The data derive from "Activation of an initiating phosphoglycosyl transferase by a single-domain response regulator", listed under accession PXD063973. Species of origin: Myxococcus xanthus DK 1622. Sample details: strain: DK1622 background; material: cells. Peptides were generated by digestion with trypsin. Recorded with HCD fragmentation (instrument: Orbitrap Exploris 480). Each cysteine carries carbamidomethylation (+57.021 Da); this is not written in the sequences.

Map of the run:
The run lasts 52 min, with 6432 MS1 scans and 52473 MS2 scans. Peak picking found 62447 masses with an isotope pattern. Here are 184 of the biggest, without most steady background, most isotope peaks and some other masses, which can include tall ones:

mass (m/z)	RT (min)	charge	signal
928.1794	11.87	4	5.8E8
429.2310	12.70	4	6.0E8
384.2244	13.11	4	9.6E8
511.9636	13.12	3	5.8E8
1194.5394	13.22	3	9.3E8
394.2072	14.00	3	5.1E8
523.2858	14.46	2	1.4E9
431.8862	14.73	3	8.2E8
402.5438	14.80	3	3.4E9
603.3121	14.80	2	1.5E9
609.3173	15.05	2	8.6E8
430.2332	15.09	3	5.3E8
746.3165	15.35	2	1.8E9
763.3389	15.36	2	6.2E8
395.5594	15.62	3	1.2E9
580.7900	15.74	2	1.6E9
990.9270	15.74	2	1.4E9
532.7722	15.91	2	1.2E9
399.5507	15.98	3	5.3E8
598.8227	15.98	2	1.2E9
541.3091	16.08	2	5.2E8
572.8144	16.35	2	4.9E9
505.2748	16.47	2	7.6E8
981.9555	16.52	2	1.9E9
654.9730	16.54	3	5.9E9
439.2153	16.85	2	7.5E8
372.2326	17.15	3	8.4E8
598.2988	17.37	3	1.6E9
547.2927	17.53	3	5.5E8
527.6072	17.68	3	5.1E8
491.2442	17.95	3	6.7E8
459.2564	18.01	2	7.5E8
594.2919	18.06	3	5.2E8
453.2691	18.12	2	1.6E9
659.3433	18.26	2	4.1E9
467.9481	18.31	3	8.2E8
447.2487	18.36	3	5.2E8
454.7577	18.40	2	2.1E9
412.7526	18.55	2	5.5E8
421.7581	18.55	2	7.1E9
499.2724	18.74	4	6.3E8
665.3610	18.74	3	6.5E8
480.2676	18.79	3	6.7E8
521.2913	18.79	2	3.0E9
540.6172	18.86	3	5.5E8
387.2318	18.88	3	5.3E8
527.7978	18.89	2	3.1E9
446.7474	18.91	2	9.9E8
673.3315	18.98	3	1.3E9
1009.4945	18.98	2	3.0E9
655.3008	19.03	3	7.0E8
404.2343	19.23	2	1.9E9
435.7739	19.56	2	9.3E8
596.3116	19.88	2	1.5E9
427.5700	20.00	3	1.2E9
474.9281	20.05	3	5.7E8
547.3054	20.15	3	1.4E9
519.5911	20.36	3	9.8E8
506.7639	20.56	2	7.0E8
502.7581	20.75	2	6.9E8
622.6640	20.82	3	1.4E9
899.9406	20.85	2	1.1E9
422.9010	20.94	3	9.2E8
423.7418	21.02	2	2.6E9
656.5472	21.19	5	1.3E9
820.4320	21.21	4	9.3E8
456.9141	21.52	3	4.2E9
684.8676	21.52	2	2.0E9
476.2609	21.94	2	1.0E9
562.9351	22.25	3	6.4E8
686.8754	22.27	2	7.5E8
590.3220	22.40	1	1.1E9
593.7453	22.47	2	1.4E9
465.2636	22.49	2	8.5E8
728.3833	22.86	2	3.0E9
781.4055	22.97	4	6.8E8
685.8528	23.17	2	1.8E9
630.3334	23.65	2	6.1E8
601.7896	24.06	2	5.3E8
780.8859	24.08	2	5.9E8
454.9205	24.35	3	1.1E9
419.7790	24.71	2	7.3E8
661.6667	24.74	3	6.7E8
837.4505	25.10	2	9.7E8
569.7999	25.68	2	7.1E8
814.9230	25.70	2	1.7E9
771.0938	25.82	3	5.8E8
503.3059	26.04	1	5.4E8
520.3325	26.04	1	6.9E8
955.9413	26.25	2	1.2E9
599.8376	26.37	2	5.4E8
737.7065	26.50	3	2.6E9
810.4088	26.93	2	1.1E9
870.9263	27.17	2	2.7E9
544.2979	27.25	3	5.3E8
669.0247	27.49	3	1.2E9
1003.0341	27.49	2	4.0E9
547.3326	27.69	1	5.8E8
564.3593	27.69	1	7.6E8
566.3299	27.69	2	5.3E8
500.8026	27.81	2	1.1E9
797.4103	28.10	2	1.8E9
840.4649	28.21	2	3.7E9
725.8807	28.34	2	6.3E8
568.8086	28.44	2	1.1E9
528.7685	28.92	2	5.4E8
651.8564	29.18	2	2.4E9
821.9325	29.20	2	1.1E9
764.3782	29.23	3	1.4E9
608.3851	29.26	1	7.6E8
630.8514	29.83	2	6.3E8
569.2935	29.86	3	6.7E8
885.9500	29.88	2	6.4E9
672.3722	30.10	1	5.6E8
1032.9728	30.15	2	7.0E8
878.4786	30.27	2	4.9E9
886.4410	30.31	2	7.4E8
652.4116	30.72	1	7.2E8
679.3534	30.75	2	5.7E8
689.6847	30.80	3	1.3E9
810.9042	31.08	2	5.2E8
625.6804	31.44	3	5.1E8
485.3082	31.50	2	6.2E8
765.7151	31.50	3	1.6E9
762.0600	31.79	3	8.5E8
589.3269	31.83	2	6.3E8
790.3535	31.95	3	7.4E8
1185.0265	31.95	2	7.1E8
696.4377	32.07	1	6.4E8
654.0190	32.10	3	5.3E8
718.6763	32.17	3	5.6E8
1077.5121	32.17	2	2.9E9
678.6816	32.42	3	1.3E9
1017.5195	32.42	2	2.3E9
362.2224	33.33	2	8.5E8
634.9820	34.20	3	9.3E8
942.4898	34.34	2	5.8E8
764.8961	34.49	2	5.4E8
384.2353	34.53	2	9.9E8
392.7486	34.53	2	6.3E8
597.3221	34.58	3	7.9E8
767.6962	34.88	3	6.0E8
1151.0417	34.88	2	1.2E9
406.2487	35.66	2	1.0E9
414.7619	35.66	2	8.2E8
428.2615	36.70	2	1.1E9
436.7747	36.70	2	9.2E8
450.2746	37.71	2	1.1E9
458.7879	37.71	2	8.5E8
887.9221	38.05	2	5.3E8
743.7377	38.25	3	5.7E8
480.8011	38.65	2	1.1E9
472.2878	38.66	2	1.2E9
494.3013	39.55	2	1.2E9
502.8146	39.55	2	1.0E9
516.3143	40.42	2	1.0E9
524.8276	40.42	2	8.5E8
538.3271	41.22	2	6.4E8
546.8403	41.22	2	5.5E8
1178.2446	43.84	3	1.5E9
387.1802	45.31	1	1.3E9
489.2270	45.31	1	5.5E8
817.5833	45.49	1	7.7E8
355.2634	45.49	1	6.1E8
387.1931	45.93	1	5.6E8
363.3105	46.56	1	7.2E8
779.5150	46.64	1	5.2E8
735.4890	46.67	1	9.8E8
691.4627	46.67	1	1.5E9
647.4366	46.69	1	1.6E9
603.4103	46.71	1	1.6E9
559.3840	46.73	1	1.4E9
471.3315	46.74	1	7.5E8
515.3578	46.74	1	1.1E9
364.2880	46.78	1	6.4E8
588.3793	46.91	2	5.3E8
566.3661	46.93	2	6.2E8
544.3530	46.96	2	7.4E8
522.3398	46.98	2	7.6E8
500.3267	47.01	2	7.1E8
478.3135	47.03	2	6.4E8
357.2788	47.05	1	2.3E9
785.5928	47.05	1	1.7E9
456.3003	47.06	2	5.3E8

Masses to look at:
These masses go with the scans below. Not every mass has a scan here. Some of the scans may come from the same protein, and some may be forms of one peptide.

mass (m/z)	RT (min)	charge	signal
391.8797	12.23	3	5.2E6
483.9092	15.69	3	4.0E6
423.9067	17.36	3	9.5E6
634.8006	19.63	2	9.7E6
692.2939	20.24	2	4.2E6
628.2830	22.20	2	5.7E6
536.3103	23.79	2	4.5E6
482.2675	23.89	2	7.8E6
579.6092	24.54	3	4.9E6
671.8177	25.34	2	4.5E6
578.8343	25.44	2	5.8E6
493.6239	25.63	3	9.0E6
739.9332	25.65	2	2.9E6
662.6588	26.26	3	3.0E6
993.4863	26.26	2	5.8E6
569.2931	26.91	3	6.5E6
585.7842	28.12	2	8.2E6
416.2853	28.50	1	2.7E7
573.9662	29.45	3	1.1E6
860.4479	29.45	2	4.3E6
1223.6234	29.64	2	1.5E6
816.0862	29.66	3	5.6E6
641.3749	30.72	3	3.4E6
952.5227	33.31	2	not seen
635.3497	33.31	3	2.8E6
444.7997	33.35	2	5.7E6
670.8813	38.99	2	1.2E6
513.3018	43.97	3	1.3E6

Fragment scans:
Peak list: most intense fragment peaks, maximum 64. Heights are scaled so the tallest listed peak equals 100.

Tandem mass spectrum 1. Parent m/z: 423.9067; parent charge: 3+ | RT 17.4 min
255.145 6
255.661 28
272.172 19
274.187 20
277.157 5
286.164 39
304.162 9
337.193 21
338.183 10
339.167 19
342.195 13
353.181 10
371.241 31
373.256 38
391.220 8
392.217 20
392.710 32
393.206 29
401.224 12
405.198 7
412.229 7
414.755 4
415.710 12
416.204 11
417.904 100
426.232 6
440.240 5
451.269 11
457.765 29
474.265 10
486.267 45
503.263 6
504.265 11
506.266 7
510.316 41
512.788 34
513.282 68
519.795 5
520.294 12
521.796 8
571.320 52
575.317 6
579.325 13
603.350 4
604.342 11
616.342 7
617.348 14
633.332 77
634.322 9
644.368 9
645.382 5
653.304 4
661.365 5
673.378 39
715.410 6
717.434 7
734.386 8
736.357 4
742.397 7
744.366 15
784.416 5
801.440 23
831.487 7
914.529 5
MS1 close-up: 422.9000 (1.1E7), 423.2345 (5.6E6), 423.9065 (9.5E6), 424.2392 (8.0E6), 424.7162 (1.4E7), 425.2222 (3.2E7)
Peak annotations: 274.19 is y2+, 373.26 is y3+, 510.32 is y4+, 255.66 is y4++, 673.38 is y5+, 337.19 is y5++, 801.44 is y6+, 401.22 is y6++, 914.53 is y7+, 457.77 is y7++, 521.80 is y8++, 784.42 is y6-NH3+, 392.71 is y6-NH3++, 513.28 is y8-NH3++, 338.18 is b3-H2O+, 339.17 is b3-NH3+, 451.27 is b4-H2O+, 579.33 is b5-H2O+, 742.40 is b6-H2O+, 417.90 is precursor-H2O+++
Rank 1: QVQLQYHVVR (confident)
From: Efflux transporter, HAE1 family, MFP subunit (MXAN_5031, Q1D2D7)
Likely also present: NTFDVPR (2+), giving 272.17 is y2+, 371.24 is y3+, 486.27 is y4+, 633.33 is y5+, 734.39 is y6+

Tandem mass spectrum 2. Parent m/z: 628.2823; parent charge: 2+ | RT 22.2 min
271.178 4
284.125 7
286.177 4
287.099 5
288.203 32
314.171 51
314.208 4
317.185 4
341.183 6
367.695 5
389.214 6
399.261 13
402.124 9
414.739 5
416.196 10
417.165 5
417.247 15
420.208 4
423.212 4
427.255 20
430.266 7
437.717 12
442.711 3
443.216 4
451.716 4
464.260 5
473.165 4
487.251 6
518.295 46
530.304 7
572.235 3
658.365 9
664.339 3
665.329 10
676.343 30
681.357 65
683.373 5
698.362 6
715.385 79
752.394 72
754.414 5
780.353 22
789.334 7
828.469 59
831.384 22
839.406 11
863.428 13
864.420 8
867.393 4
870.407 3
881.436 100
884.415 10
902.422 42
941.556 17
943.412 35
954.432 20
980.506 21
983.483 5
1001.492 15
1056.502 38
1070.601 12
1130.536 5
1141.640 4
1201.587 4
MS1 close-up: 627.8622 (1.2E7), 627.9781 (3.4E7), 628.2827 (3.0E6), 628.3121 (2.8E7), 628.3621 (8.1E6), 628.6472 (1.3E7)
Peak annotations: 464.26 is y4+, 676.34 is y6+, 839.41 is y7+, 420.21 is y7++, 954.43 is y8+, 417.17 is b4+, 284.13 is b3-H2O+
Rank 1: DSVDYPDFAAR (probable)
From: Ribose 5-phosphate isomerase B (rpiB, Q1D344)
Likely also present: LAEIIGQNQLR (2+), giving 288.20 is y2+, 314.17 is b3+, 427.26 is b4+, 530.30 is y4+, 658.37 is y5+, 715.39 is y6+, 828.47 is y7+, 941.56 is y8+, 1070.60 is y9+, 1141.64 is y10+

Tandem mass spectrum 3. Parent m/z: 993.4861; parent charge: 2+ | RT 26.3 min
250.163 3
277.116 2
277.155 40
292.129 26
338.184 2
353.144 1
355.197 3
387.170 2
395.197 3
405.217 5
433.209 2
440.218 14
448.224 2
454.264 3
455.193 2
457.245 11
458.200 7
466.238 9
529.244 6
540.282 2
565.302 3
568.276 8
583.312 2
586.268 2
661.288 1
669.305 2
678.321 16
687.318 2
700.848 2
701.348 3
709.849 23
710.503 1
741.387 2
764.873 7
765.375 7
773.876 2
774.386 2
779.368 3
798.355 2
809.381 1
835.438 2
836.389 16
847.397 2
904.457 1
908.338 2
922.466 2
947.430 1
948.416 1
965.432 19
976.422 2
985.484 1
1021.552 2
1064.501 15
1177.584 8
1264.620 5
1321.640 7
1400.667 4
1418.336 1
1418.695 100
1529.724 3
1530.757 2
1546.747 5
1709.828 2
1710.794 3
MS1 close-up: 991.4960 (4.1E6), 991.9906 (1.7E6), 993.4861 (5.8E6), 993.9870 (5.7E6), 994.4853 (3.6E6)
Peak annotations: 338.18 is y2+, 466.24 is y3+, 678.32 is y5+, 779.37 is y6+, 836.39 is y7+, 965.43 is y8+, 1064.50 is y9+, 1177.58 is y10+, 1264.62 is y11+, 1321.64 is y12+, 1418.70 is y13+, 709.85 is y13++, 1546.75 is y14+, 773.88 is y14++, 277.16 is b2+, 440.22 is b3+, 568.28 is b4+, 809.38 is b7+, 922.47 is b8+, 661.29 is y5-NH3+, 947.43 is y8-H2O+, 700.85 is y13-H2O++, 1529.72 is y14-NH3+, 764.87 is y14-H2O++, 904.46 is b8-H2O+, 540.28 is a4+, 292.13 is int YQ, 355.20 is int PGSL, 454.26 is int PGSLV, 583.31 is int PGSLVE, 701.35 is y13-H2O++ M+1, 765.38 is y14-H2O++ M+1
Rank 1: YLYQPGSLVEGTPDQYR (confident)
From: DUF262 domain-containing protein (MXAN_0599, Q1DEQ6)

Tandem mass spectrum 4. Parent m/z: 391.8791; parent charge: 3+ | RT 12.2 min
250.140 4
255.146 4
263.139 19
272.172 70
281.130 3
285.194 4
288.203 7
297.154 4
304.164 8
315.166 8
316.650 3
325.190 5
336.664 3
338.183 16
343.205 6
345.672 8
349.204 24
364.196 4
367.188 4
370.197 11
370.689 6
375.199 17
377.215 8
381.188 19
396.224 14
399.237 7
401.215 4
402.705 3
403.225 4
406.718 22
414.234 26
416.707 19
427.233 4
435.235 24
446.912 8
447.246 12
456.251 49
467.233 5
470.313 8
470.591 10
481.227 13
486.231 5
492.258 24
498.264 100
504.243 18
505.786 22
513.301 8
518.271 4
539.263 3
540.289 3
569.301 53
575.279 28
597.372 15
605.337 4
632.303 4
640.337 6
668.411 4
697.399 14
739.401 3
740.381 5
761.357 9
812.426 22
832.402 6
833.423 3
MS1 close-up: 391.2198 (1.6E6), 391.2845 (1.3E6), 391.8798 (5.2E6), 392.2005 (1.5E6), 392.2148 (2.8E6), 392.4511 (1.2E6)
Peak annotations: 272.17 is y2+, 401.22 is y3+, 498.26 is y4+, 569.30 is y5+, 697.40 is y6+, 349.20 is y6++, 812.43 is y7+, 406.72 is y7++, 456.25 is y8++, 505.79 is y9++, 263.14 is b2+, 255.15 is y2-NH3+, 447.25 is y8-H2O++, 315.17 is int DKA, 414.23 is int VDKA
Rank 1: YVVDKAPEPR (confident)
From: DUF262 domain-containing protein (MXAN_0599, Q1DEQ6)
Likely also present: IREVVAEAER (3+), giving 304.16 is y2+, 375.20 is y3+, 399.24 is b3+, 504.24 is y4+, 575.28 is y5+, 597.37 is b5+, 668.41 is b6+

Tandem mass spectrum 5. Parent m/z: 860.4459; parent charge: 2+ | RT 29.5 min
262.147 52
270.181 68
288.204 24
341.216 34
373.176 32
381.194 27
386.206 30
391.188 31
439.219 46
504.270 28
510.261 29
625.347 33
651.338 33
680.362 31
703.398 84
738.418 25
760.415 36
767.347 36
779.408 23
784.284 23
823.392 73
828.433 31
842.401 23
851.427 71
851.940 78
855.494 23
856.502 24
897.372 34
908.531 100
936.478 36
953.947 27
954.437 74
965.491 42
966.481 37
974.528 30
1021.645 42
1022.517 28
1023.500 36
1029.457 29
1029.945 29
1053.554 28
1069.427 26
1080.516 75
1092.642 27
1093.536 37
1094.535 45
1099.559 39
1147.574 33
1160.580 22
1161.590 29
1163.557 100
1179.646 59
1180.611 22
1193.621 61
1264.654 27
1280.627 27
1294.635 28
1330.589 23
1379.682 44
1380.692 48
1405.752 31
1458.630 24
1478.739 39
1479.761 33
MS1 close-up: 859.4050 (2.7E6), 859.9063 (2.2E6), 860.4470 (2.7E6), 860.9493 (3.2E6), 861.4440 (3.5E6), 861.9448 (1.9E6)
Peak annotations: 680.36 is y5+, 965.49 is y8+, 1080.52 is y9+, 1193.62 is y10+, 1264.65 is y11+, 1379.68 is y12+, 1478.74 is y13+, 341.22 is b3+, 386.21 is y3-H2O+, 439.22 is b4-NH3+, 510.26 is b5-NH3+, 1022.52 is b10-H2O+, 1023.50 is b10-NH3+, 851.43 is precursor-H2O++, 851.94 is precursor-NH3++, 1380.69 is y12+ M+1
Rank 1: QLVDALDGEVYLEQK (confident)
From: DUF262 domain-containing protein (MXAN_0599, Q1DEQ6)

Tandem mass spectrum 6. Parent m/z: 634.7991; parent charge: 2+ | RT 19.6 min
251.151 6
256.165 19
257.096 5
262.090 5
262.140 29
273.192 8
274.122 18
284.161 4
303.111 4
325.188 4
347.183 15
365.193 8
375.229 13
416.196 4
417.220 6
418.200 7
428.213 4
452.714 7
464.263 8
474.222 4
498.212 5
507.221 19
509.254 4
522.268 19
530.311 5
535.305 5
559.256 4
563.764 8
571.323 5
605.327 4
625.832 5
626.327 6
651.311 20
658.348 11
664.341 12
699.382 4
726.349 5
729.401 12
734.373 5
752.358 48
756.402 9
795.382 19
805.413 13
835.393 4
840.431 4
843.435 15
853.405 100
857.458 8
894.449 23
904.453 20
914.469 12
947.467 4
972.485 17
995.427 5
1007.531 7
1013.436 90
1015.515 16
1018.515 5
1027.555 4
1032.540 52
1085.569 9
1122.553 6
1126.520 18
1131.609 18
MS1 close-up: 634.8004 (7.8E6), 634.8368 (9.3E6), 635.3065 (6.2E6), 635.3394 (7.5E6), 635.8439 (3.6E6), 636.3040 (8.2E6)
Peak annotations: 522.27 is y4+, 651.31 is y5+, 752.36 is y6+, 853.41 is y7+, 1013.44 is y8+, 507.22 is y8++, 1126.52 is y9+, 563.76 is y9++, 256.17 is b3+, 416.20 is b4+, 835.39 is y7-H2O+, 418.20 is y7-H2O++, 995.43 is y8-H2O+, 498.21 is y8-H2O++, 274.12 is int LC
Rank 1: AALCTTEFEAR (confident)
From: Ribose 5-phosphate isomerase B (rpiB, Q1D344)
Likely also present: HVQVAEMVIDK (2+), giving 262.14 is y2+, 365.19 is b3+, 464.26 is b4+, 664.34 is b6+, 734.37 is y6+, 795.38 is b7+, 805.41 is y7+, 894.45 is b8+, 1007.53 is b9+, 1032.54 is y9+, 1131.61 is y10+

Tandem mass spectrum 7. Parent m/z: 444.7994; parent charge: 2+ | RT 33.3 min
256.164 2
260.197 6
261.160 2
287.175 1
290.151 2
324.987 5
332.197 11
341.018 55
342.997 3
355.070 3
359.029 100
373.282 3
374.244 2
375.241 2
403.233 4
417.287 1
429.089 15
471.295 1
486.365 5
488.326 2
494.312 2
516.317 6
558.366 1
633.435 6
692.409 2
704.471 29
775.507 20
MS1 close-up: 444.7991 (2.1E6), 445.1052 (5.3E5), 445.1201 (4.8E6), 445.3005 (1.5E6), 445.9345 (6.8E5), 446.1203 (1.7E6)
Peak annotations: 260.20 is y2+, 373.28 is y3+, 486.37 is y4+, 633.44 is y5+, 704.47 is y6+, 775.51 is y7+, 256.16 is b3+, 403.23 is b4+, 516.32 is b5+, 375.24 is a4+, 488.33 is a5+, 290.15 is int AAF, 332.20 is int AFL, 374.24 is int FLL
Rank 1: LAAFLLIK (confident)
From: DUF262 domain-containing protein (MXAN_0599, Q1DEQ6)

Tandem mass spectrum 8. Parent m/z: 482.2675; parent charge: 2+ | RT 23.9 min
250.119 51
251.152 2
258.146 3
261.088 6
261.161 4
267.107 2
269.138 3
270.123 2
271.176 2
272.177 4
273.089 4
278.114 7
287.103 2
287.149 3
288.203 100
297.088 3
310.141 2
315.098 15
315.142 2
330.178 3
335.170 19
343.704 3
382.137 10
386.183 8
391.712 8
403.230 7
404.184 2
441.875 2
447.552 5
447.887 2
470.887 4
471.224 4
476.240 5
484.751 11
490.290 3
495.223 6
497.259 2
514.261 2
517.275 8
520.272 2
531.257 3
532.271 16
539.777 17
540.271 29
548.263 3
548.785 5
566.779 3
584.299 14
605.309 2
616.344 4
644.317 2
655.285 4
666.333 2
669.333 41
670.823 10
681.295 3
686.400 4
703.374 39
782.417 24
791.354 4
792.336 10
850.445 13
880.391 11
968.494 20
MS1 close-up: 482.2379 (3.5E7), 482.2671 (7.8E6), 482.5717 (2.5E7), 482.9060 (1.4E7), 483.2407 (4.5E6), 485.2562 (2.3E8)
Peak annotations: 517.28 is y4+, 616.34 is y5+, 703.37 is y6+, 850.45 is y7+, 261.16 is b2+, 386.18 is y3-H2O+
Rank 1: IFSVLNDR (probable)
From: DUF262 domain-containing protein (MXAN_0599, Q1DEQ6)
Likely also present: NYAQWLHEDIR (3+), giving 278.11 is b2+, 288.20 is y2+, 403.23 is y3+, 532.27 is y4+, 669.33 is y5+, 782.42 is y6+, 968.49 is y7+

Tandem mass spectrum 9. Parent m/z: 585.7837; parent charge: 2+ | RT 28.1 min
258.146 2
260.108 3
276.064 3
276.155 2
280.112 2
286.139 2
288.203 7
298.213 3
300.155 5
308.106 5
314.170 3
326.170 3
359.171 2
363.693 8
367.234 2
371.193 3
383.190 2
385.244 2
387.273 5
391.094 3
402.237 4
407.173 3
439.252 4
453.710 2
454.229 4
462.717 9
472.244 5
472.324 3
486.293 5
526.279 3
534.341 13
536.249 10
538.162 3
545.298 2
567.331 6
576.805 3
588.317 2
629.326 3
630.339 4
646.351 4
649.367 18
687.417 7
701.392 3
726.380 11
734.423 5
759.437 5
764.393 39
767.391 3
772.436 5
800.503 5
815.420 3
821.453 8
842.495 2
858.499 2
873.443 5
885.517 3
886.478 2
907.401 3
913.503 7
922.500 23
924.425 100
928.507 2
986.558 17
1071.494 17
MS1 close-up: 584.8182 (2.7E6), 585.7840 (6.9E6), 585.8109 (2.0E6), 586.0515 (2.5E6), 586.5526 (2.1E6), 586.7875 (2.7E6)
Peak annotations: 288.20 is y2+, 387.27 is y3+, 534.34 is y4+, 649.37 is y5+, 764.39 is y6+, 924.43 is y7+, 462.72 is y7++, 1071.49 is y8+, 536.25 is y8++, 407.17 is b3+, 907.40 is y7-NH3+, 453.71 is y7-H2O++, 276.06 is int CD, 280.11 is int FC-CO, 308.11 is int FC, 391.09 is int CDD, 538.16 is int FCDD
Rank 1: VFCDDFVLR (confident)
From: DUF262 domain-containing protein (MXAN_0599, Q1DEQ6)

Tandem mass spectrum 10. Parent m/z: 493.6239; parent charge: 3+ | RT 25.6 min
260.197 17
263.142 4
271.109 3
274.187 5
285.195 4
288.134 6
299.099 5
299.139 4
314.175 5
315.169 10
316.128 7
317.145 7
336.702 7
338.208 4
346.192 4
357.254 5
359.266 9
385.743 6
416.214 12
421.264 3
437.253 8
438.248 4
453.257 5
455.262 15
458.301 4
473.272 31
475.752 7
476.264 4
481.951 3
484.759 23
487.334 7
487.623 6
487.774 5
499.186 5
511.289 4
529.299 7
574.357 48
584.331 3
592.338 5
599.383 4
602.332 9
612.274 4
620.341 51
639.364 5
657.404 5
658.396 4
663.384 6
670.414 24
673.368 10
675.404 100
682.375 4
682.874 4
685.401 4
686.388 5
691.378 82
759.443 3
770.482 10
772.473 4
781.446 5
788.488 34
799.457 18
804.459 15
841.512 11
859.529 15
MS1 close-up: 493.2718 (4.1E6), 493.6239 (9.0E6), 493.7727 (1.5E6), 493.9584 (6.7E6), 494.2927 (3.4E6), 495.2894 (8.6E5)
Peak annotations: 260.20 is y2+, 359.27 is y3+, 574.36 is y5+, 675.40 is y6+, 338.21 is y6++, 788.49 is y7+, 859.53 is y8+, 285.20 is b3+, 473.27 is b5+, 620.34 is b6+, 691.38 is b7+, 346.19 is b7++, 804.46 is b8+, 453.26 is b9++, 770.48 is y7-H2O+, 385.74 is y7-H2O++, 841.51 is y8-H2O+, 421.26 is y8-H2O++, 455.26 is b5-H2O+, 602.33 is b6-H2O+, 673.37 is b7-H2O+, 487.77 is b10-H2O++, 663.38 is a7+, 487.62 is precursor-H2O+++, 315.17 is int SQV, 317.15 is int TSQ, 416.21 is int TSQV
Rank 1: KGVSTFALTSQVLK (confident)
From: DUF262 domain-containing protein (MXAN_0599, Q1DEQ6)

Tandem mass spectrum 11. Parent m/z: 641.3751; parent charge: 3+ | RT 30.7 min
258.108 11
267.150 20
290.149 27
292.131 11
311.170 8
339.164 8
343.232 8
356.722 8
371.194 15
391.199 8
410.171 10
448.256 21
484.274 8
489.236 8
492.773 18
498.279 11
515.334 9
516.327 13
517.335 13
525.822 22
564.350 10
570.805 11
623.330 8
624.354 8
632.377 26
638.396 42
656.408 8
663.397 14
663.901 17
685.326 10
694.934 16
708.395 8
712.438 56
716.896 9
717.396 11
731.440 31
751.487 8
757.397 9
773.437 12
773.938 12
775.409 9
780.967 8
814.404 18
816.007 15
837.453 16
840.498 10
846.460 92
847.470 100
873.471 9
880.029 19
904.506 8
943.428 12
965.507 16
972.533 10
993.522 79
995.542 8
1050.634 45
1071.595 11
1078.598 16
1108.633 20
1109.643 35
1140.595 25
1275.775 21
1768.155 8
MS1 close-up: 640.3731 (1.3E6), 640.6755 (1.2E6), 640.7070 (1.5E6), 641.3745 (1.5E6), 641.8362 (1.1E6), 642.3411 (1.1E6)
Peak annotations: 712.44 is y6+, 356.72 is y6++, 840.50 is y7+, 1050.63 is y9+, 525.82 is y9++, 1275.78 is y11+, 638.40 is y11++, 694.93 is y12++, 751.49 is y13++, 816.01 is y14++, 880.03 is y16++, 292.13 is b3+, 258.11 is int GAE, 371.19 is int GAEL, 564.35 is int PKPIQ
Rank 1: YGAELLPKPIQPVELVR (confident)
From: Response regulator (MXAN_0763, Q1DE94)
Likely also present: AAFFDVDGTLVK (2+), giving 290.15 is b3+, 517.34 is y5+, 846.46 is y8+, 1140.60 is y10+

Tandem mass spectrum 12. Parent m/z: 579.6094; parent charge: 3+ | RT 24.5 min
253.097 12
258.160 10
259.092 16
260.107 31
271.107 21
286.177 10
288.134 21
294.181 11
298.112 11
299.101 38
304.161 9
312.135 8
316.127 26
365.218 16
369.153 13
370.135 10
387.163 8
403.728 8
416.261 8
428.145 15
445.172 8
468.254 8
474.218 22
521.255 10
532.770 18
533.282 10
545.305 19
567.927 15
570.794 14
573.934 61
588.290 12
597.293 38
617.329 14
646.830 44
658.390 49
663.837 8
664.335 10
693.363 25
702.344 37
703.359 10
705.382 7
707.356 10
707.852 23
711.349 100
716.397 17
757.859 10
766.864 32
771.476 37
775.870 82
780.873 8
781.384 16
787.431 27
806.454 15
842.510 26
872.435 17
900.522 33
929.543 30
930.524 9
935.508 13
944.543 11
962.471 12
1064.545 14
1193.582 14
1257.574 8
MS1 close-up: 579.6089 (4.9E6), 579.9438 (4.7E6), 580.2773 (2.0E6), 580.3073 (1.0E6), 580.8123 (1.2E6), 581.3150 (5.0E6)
Peak annotations: 294.18 is y2+, 365.22 is y3+, 693.36 is y6+, 806.45 is y7+, 403.73 is y7++, 935.51 is y8+, 468.25 is y8++, 1064.55 is y9+, 532.77 is y9++, 1193.58 is y10+, 597.29 is y10++, 646.83 is y11++, 711.35 is y12++, 775.87 is y13++, 316.13 is b2+, 445.17 is b3+, 1257.57 is b10+, 588.29 is y10-H2O++, 702.34 is y12-H2O++, 766.86 is y13-H2O++, 288.13 is a2+, 573.93 is precursor-NH3+++, 259.09 is int EE
Rank 1: WEEVEEEIGRDAFK (confident)
From: DUF262 domain-containing protein (MXAN_0599, Q1DEQ6)

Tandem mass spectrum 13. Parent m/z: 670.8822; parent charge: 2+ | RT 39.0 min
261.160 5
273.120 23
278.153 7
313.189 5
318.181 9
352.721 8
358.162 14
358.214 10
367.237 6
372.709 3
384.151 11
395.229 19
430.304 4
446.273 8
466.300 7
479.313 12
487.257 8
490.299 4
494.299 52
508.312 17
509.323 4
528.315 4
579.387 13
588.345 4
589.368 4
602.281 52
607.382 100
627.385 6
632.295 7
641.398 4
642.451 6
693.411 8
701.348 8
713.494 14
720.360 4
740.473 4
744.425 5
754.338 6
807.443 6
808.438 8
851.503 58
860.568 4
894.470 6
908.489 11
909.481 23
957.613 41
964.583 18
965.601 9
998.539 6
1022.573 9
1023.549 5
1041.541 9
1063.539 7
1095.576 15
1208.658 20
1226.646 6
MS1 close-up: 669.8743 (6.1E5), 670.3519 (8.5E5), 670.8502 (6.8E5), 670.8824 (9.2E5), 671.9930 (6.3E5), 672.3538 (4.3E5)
Peak annotations: 430.30 is y4+, 642.45 is y6+, 713.49 is y7+, 860.57 is y8+, 957.61 is y9+, 479.31 is y9++, 384.15 is b4+
Rank 1: [Gln->pyro-Glu]-QSGQPFALVVLAK (probable)
From: Efflux transporter, HAE1 family, MFP subunit (MXAN_5031, Q1D2D7)

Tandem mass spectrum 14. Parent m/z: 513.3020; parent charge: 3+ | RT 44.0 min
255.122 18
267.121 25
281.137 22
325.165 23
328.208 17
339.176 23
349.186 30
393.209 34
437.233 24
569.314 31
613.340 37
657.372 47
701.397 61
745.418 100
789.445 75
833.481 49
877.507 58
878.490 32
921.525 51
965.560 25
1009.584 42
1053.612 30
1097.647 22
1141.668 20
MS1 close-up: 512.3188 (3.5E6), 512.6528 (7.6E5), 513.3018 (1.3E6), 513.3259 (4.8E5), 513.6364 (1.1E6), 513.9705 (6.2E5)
Peak annotations: nothing assigned
Rank 1: unidentified

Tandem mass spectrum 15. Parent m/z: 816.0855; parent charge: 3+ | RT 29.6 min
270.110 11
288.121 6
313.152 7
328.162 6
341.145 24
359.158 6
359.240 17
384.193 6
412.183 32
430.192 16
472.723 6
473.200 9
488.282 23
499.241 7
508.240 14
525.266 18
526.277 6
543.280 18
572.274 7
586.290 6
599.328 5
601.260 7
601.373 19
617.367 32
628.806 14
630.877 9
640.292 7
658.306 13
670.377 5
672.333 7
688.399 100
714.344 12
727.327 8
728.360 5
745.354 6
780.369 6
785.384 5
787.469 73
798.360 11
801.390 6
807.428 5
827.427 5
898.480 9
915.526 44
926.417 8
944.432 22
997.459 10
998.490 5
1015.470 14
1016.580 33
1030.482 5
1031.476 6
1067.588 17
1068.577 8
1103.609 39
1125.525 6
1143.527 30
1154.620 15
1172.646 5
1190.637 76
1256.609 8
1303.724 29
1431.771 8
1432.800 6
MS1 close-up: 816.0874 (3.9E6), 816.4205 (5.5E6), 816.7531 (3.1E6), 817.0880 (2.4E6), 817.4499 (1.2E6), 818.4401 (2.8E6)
Peak annotations: 359.24 is y3+, 488.28 is y4+, 601.37 is y5+, 688.40 is y6+, 787.47 is y7+, 915.53 is y8+, 1016.58 is y9+, 1103.61 is y10+, 1190.64 is y11+, 1303.72 is y12+, 1431.77 is y13+, 288.12 is b3+, 359.16 is b4+, 430.19 is b5+, 543.28 is b6+, 658.31 is b7+, 944.43 is b10+, 1015.47 is b11+, 1143.53 is b12+, 1256.61 is b13+, 807.43 is y15-NH3++, 270.11 is b3-H2O+, 341.15 is b4-H2O+, 412.18 is b5-H2O+, 525.27 is b6-H2O+, 640.29 is b7-H2O+, 727.33 is b8-H2O+, 798.36 is b9-H2O+, 926.42 is b10-H2O+, 997.46 is b11-H2O+, 1125.53 is b12-H2O+, 328.16 is int QAQ
Rank 1: EGTAALDSAQAQLSSTQVSLELAR (confident)
From: Efflux transporter, HAE1 family, MFP subunit (MXAN_5031, Q1D2D7)

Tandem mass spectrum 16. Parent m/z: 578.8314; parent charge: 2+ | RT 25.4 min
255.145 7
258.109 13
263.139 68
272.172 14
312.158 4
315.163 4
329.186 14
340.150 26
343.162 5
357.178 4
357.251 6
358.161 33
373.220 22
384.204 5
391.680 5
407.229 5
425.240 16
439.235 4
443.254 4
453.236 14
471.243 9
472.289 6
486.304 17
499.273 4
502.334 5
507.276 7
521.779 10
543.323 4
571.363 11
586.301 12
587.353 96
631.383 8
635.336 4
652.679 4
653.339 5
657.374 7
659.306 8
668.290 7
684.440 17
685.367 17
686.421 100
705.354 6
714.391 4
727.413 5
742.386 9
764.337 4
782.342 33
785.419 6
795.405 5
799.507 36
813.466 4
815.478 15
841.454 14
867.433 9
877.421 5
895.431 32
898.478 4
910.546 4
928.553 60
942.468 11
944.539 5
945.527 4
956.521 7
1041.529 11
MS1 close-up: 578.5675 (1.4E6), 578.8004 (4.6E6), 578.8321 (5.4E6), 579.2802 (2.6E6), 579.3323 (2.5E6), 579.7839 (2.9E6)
Peak annotations: 272.17 is y2+, 373.22 is y3+, 486.30 is y4+, 587.35 is y5+, 686.42 is y6+, 799.51 is y7+, 928.55 is y8+, 358.16 is b3+, 471.24 is b4+, 255.15 is y2-NH3+, 340.15 is b3-H2O+, 453.24 is b4-H2O+, 443.25 is a4+
Rank 1: EVEIVTLTPR (confident)
From: Efflux transporter, HAE1 family, MFP subunit (MXAN_5031, Q1D2D7)

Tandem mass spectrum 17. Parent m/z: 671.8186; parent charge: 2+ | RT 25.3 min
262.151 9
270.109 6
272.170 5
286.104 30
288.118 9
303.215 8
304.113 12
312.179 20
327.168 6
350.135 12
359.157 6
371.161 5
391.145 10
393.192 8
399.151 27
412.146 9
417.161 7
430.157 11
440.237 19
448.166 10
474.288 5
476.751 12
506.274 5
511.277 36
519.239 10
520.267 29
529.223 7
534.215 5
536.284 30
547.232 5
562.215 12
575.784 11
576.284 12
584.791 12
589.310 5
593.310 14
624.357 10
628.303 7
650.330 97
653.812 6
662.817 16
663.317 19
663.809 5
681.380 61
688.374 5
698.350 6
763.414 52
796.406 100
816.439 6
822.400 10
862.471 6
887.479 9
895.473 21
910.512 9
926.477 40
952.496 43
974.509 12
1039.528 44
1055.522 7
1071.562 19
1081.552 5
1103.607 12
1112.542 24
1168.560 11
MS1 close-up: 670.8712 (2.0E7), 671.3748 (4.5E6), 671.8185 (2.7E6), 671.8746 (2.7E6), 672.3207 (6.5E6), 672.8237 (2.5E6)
Peak annotations: 262.15 is y2+, 393.19 is y3+, 506.27 is y4+, 593.31 is y5+, 650.33 is y6+, 763.41 is y7+, 926.48 is y8+, 1055.52 is y9+, 1112.54 is y10+, 288.12 is b3+, 417.16 is b4+, 576.28 is y5-NH3+, 270.11 is b3-H2O+, 399.15 is b4-H2O+, 562.22 is b5-H2O+, 662.82 is precursor-H2O++, 350.14 is int GEY, 663.32 is precursor-H2O++ M+1
Rank 1: ETGEYLGSLMSR (confident)
From: Efflux transporter, HAE1 family, MFP subunit (MXAN_5031, Q1D2D7)

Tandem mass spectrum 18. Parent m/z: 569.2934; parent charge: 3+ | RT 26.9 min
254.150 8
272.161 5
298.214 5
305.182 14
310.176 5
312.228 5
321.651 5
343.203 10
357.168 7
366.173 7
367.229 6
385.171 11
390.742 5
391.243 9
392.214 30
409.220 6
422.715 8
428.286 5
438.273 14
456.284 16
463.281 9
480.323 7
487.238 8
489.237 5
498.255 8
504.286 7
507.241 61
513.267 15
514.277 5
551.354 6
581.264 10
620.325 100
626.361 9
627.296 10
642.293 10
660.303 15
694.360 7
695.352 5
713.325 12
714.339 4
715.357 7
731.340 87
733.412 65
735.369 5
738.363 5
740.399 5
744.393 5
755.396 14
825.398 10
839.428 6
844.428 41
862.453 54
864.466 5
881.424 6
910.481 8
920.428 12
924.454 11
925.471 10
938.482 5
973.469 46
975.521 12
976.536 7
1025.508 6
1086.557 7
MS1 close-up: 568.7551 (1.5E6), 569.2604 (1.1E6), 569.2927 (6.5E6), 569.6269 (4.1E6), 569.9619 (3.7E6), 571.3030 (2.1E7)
Peak annotations: 305.18 is y3+, 392.21 is y4+, 507.24 is y5+, 620.33 is y6+, 733.41 is y7+, 862.45 is y8+, 744.39 is y14++, 660.30 is b6+, 731.34 is b7+, 366.17 is b7++, 844.43 is b8+, 422.72 is b8++, 973.47 is b9+, 487.24 is b9++, 1086.56 is b10+, 489.24 is y5-H2O+, 642.29 is b6-H2O+, 321.65 is b6-H2O++, 713.33 is b7-H2O+, 357.17 is b7-H2O++, 385.17 is int PDTA, 498.26 is int PDTAL, 627.30 is int PDTALE
Rank 1: SMKPDTALEILDSTGK (confident)
From: Efflux transporter, HAE1 family, MFP subunit (MXAN_5031, Q1D2D7)

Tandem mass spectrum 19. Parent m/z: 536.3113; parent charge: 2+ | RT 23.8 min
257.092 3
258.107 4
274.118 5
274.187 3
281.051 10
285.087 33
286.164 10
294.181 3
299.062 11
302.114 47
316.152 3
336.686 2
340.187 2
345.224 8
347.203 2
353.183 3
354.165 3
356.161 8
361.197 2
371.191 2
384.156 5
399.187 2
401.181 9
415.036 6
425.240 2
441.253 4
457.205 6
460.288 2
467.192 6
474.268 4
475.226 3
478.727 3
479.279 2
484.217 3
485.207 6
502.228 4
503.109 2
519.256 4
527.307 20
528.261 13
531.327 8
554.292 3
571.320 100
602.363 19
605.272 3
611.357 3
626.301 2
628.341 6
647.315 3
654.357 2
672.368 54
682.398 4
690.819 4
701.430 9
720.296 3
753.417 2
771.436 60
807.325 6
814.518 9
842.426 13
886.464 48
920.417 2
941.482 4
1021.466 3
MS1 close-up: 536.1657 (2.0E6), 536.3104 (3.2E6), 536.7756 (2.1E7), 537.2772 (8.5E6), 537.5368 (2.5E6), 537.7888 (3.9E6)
Peak annotations: 347.20 is y3+, 460.29 is y4+, 531.33 is y5+, 602.36 is y6+, 701.43 is y7+, 814.52 is y8+, 258.11 is b2+, 371.19 is b3+, 353.18 is b3-H2O+, 354.17 is b3-NH3+, 527.31 is precursor-H2O++
Rank 1: QELVAALTAR (probable)
From: Ribose 5-phosphate isomerase B (rpiB, Q1D344)
Likely also present: WDVTPEIGR (2+), giving 302.11 is b2+, 345.22 is y3+, 401.18 is b3+, 474.27 is y4+, 502.23 is b4+, 571.32 is y5+, 672.37 is y6+, 771.44 is y7+, 886.46 is y8+

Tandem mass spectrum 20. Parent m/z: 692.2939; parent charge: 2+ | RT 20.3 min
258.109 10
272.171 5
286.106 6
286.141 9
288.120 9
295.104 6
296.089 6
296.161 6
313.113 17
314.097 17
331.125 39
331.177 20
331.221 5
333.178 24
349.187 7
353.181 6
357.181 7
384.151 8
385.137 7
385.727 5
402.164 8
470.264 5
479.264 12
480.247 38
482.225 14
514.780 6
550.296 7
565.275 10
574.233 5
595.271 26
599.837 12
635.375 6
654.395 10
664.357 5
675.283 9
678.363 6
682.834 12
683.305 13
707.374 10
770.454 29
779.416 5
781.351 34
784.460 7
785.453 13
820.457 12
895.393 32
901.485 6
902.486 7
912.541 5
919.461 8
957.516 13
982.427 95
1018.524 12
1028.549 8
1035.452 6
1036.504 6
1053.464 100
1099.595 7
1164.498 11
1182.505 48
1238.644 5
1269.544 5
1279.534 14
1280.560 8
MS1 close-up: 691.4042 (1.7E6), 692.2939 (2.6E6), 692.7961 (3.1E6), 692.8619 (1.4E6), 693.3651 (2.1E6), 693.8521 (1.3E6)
Peak annotations: 333.18 is y3+, 480.25 is y4+, 595.27 is y5+, 781.35 is y6+, 895.39 is y7+, 982.43 is y8+, 1053.46 is y9+, 1182.51 is y10+, 1269.54 is y11+, 331.13 is b3+, 402.16 is b4+, 1035.45 is y9-H2O+, 1164.50 is y10-H2O+, 313.11 is b3-H2O+, 314.10 is b3-NH3+, 384.15 is b4-H2O+, 385.14 is b4-NH3+, 288.12 is int SEA
Rank 1: NSEASNWDFGEK (confident)
From: DUF262 domain-containing protein (MXAN_0599, Q1DEQ6)

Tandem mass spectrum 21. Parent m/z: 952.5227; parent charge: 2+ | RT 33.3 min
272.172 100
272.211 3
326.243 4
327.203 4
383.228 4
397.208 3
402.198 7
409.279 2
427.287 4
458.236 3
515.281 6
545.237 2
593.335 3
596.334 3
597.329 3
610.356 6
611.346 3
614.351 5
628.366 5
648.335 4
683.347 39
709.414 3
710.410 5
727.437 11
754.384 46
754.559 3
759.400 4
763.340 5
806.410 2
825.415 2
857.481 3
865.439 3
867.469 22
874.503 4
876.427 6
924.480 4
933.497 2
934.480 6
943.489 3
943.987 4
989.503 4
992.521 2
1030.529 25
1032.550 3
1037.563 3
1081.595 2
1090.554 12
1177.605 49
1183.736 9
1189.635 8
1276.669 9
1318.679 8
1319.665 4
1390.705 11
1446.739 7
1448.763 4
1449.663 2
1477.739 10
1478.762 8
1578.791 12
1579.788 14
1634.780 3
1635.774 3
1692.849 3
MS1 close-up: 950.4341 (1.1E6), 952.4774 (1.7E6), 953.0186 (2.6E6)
Peak annotations: 272.17 is y2+, 458.24 is y4+, 683.35 is y6+, 754.38 is y7+, 867.47 is y8+, 1030.53 is y9+, 1177.61 is y10+, 1276.67 is y11+, 1390.71 is y12+, 1477.74 is y13+, 1578.79 is y14+, 326.24 is b3+, 427.29 is b4+, 628.37 is b6+, 727.44 is b7+, 874.50 is b8+, 1037.56 is b9+, 409.28 is b4-H2O+, 610.36 is b6-H2O+, 611.35 is b6-NH3+, 710.41 is b7-NH3+, 857.48 is b8-NH3+, 402.20 is int TSNV, 1579.79 is y14+ M+1
Rank 1: VLITSNVFYIAPQADPR (likely); alternatively VLLTSNVFYIAPQADPR (unlikely)
The I/L forms fit the peaks equally well.
From: Efflux transporter, HAE1 family, MFP subunit (MXAN_5031, Q1D2D7)

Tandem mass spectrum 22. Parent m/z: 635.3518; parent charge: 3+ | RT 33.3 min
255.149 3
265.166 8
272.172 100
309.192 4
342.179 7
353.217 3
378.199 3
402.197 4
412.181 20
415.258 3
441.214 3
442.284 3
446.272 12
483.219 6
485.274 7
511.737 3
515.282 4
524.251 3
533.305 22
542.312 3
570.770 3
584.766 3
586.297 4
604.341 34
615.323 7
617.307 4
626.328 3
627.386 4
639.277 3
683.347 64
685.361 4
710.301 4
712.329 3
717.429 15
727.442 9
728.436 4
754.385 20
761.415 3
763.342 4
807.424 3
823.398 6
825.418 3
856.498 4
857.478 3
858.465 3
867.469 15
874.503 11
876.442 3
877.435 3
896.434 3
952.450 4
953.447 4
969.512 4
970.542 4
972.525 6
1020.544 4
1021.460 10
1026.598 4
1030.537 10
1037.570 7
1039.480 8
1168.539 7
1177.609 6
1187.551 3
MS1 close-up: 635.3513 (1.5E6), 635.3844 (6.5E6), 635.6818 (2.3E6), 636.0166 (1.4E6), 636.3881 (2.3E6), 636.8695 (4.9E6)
Peak annotations: 272.17 is y2+, 586.30 is y5+, 683.35 is y6+, 342.18 is y6++, 754.39 is y7+, 867.47 is y8+, 1030.54 is y9+, 1177.61 is y10+, 727.44 is b7+, 874.50 is b8+, 1037.57 is b9+, 255.15 is y2-NH3+, 441.21 is y4-NH3+, 856.50 is b8-H2O+, 857.48 is b8-NH3+, 1020.54 is b9-NH3+, 402.20 is int TSNV, 412.18 is int PQAD, 415.26 is int LITS
Rank 1: VLITSNVFYIAPQADPR (likely); alternatively VLLTSNVFYIAPQADPR (unlikely)
The I/L forms fit the peaks equally well.
From: Efflux transporter, HAE1 family, MFP subunit (MXAN_5031, Q1D2D7)
Likely also present: ASEVHDALESFLASGTLR (3+), giving 446.27 is y4+, 524.25 is b5+, 533.31 is y5+, 604.34 is y6+, 639.28 is b6+, 717.43 is y7+, 823.40 is b8+

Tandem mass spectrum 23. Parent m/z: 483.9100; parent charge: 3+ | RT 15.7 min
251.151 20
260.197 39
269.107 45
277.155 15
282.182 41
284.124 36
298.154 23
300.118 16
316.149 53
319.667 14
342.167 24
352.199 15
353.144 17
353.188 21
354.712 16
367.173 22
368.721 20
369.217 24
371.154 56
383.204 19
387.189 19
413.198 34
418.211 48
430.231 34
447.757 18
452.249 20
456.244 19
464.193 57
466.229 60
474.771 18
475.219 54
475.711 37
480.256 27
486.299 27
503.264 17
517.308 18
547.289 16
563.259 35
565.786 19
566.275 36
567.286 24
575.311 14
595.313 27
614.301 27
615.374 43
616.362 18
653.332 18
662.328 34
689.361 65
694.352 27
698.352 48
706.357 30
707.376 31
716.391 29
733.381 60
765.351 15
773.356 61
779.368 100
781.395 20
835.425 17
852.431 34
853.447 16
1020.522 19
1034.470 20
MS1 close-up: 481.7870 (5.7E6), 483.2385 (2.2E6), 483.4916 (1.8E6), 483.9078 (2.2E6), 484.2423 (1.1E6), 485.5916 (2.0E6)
Peak annotations: 430.23 is y4+, 567.29 is y5+, 779.37 is y7+, 1020.52 is y9+, 316.15 is y3-NH3+, 413.20 is y4-NH3+, 565.79 is y10-H2O++, 566.28 is y10-NH3++, 653.33 is b6-H2O+
Rank 1: MAVQLQPDHPDAK (probable)
From: Tetratricopeptide repeat protein (MXAN_1324, Q1DCP2)

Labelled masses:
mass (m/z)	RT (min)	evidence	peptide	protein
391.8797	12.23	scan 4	YVVDKAPEPR	DUF262 domain-containing protein (Q1DEQ6)
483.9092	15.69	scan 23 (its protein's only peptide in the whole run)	MAVQLQPDHPDAK	Tetratricopeptide repeat protein (Q1DCP2) (rests on one peptide)
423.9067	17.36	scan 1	QVQLQYHVVR	Efflux transporter, HAE1 family, MFP subunit (Q1D2D7)
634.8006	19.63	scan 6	AALCTTEFEAR	rpiB
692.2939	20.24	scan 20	NSEASNWDFGEK	DUF262 domain-containing protein (Q1DEQ6)
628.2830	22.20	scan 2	DSVDYPDFAAR	rpiB
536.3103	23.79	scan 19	QELVAALTAR	rpiB
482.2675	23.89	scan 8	IFSVLNDR	DUF262 domain-containing protein (Q1DEQ6)
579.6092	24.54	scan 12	WEEVEEEIGRDAFK	DUF262 domain-containing protein (Q1DEQ6)
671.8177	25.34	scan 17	ETGEYLGSLMSR	Efflux transporter, HAE1 family, MFP subunit (Q1D2D7)
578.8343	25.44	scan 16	EVEIVTLTPR	Efflux transporter, HAE1 family, MFP subunit (Q1D2D7)
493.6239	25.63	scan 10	KGVSTFALTSQVLK	DUF262 domain-containing protein (Q1DEQ6)
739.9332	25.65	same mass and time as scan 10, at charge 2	KGVSTFALTSQVLK	DUF262 domain-containing protein (Q1DEQ6)
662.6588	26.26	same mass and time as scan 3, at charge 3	YLYQPGSLVEGTPDQYR	DUF262 domain-containing protein (Q1DEQ6)
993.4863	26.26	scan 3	YLYQPGSLVEGTPDQYR	DUF262 domain-containing protein (Q1DEQ6)
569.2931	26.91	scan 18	SMKPDTALEILDSTGK	Efflux transporter, HAE1 family, MFP subunit (Q1D2D7)
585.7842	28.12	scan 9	VFCDDFVLR	DUF262 domain-containing protein (Q1DEQ6)
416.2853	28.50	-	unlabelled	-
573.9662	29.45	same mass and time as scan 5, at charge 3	QLVDALDGEVYLEQK	DUF262 domain-containing protein (Q1DEQ6)
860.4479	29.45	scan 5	QLVDALDGEVYLEQK	DUF262 domain-containing protein (Q1DEQ6)
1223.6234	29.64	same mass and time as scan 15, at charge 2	EGTAALDSAQAQLSSTQVSLELAR	Efflux transporter, HAE1 family, MFP subunit (Q1D2D7)
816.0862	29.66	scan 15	EGTAALDSAQAQLSSTQVSLELAR	Efflux transporter, HAE1 family, MFP subunit (Q1D2D7)
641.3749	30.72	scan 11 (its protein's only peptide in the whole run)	YGAELLPKPIQPVELVR	Response regulator (Q1DE94) (rests on one peptide)
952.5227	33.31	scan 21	VLITSNVFYIAPQADPR (I or L uncertain)	Efflux transporter, HAE1 family, MFP subunit (Q1D2D7)
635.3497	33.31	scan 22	VLITSNVFYIAPQADPR (I or L uncertain)	Efflux transporter, HAE1 family, MFP subunit (Q1D2D7)
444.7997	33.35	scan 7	LAAFLLIK	DUF262 domain-containing protein (Q1DEQ6)
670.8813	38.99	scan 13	[Gln->pyro-Glu]-QSGQPFALVVLAK	Efflux transporter, HAE1 family, MFP subunit (Q1D2D7)
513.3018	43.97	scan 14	unlabelled	-

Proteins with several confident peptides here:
- Scans 1, 13, 15, 16, 17, 18, 21 and 22: 7 peptides of Efflux transporter, HAE1 family, MFP subunit (MXAN_5031, Q1D2D7). These scans cover residues 27-36, 40-51, 88-111, 156-165, 211-243 and 287-299 of its 377 residues.
- Scans 2, 6 and 19: 3 peptides of Ribose 5-phosphate isomerase B (rpiB, Q1D344). These scans cover residues 16-25, 38-48 and 83-93 of its 147 residues.
- Scans 3, 4, 5, 7, 8, 9, 10, 12 and 20: 9 peptides of DUF262 domain-containing protein (MXAN_0599, Q1DEQ6). These scans cover residues 13-21, 110-126, 210-217, 248-261, 287-296, 372-379, 418-432, 500-511 and 520-533 of its 560 residues.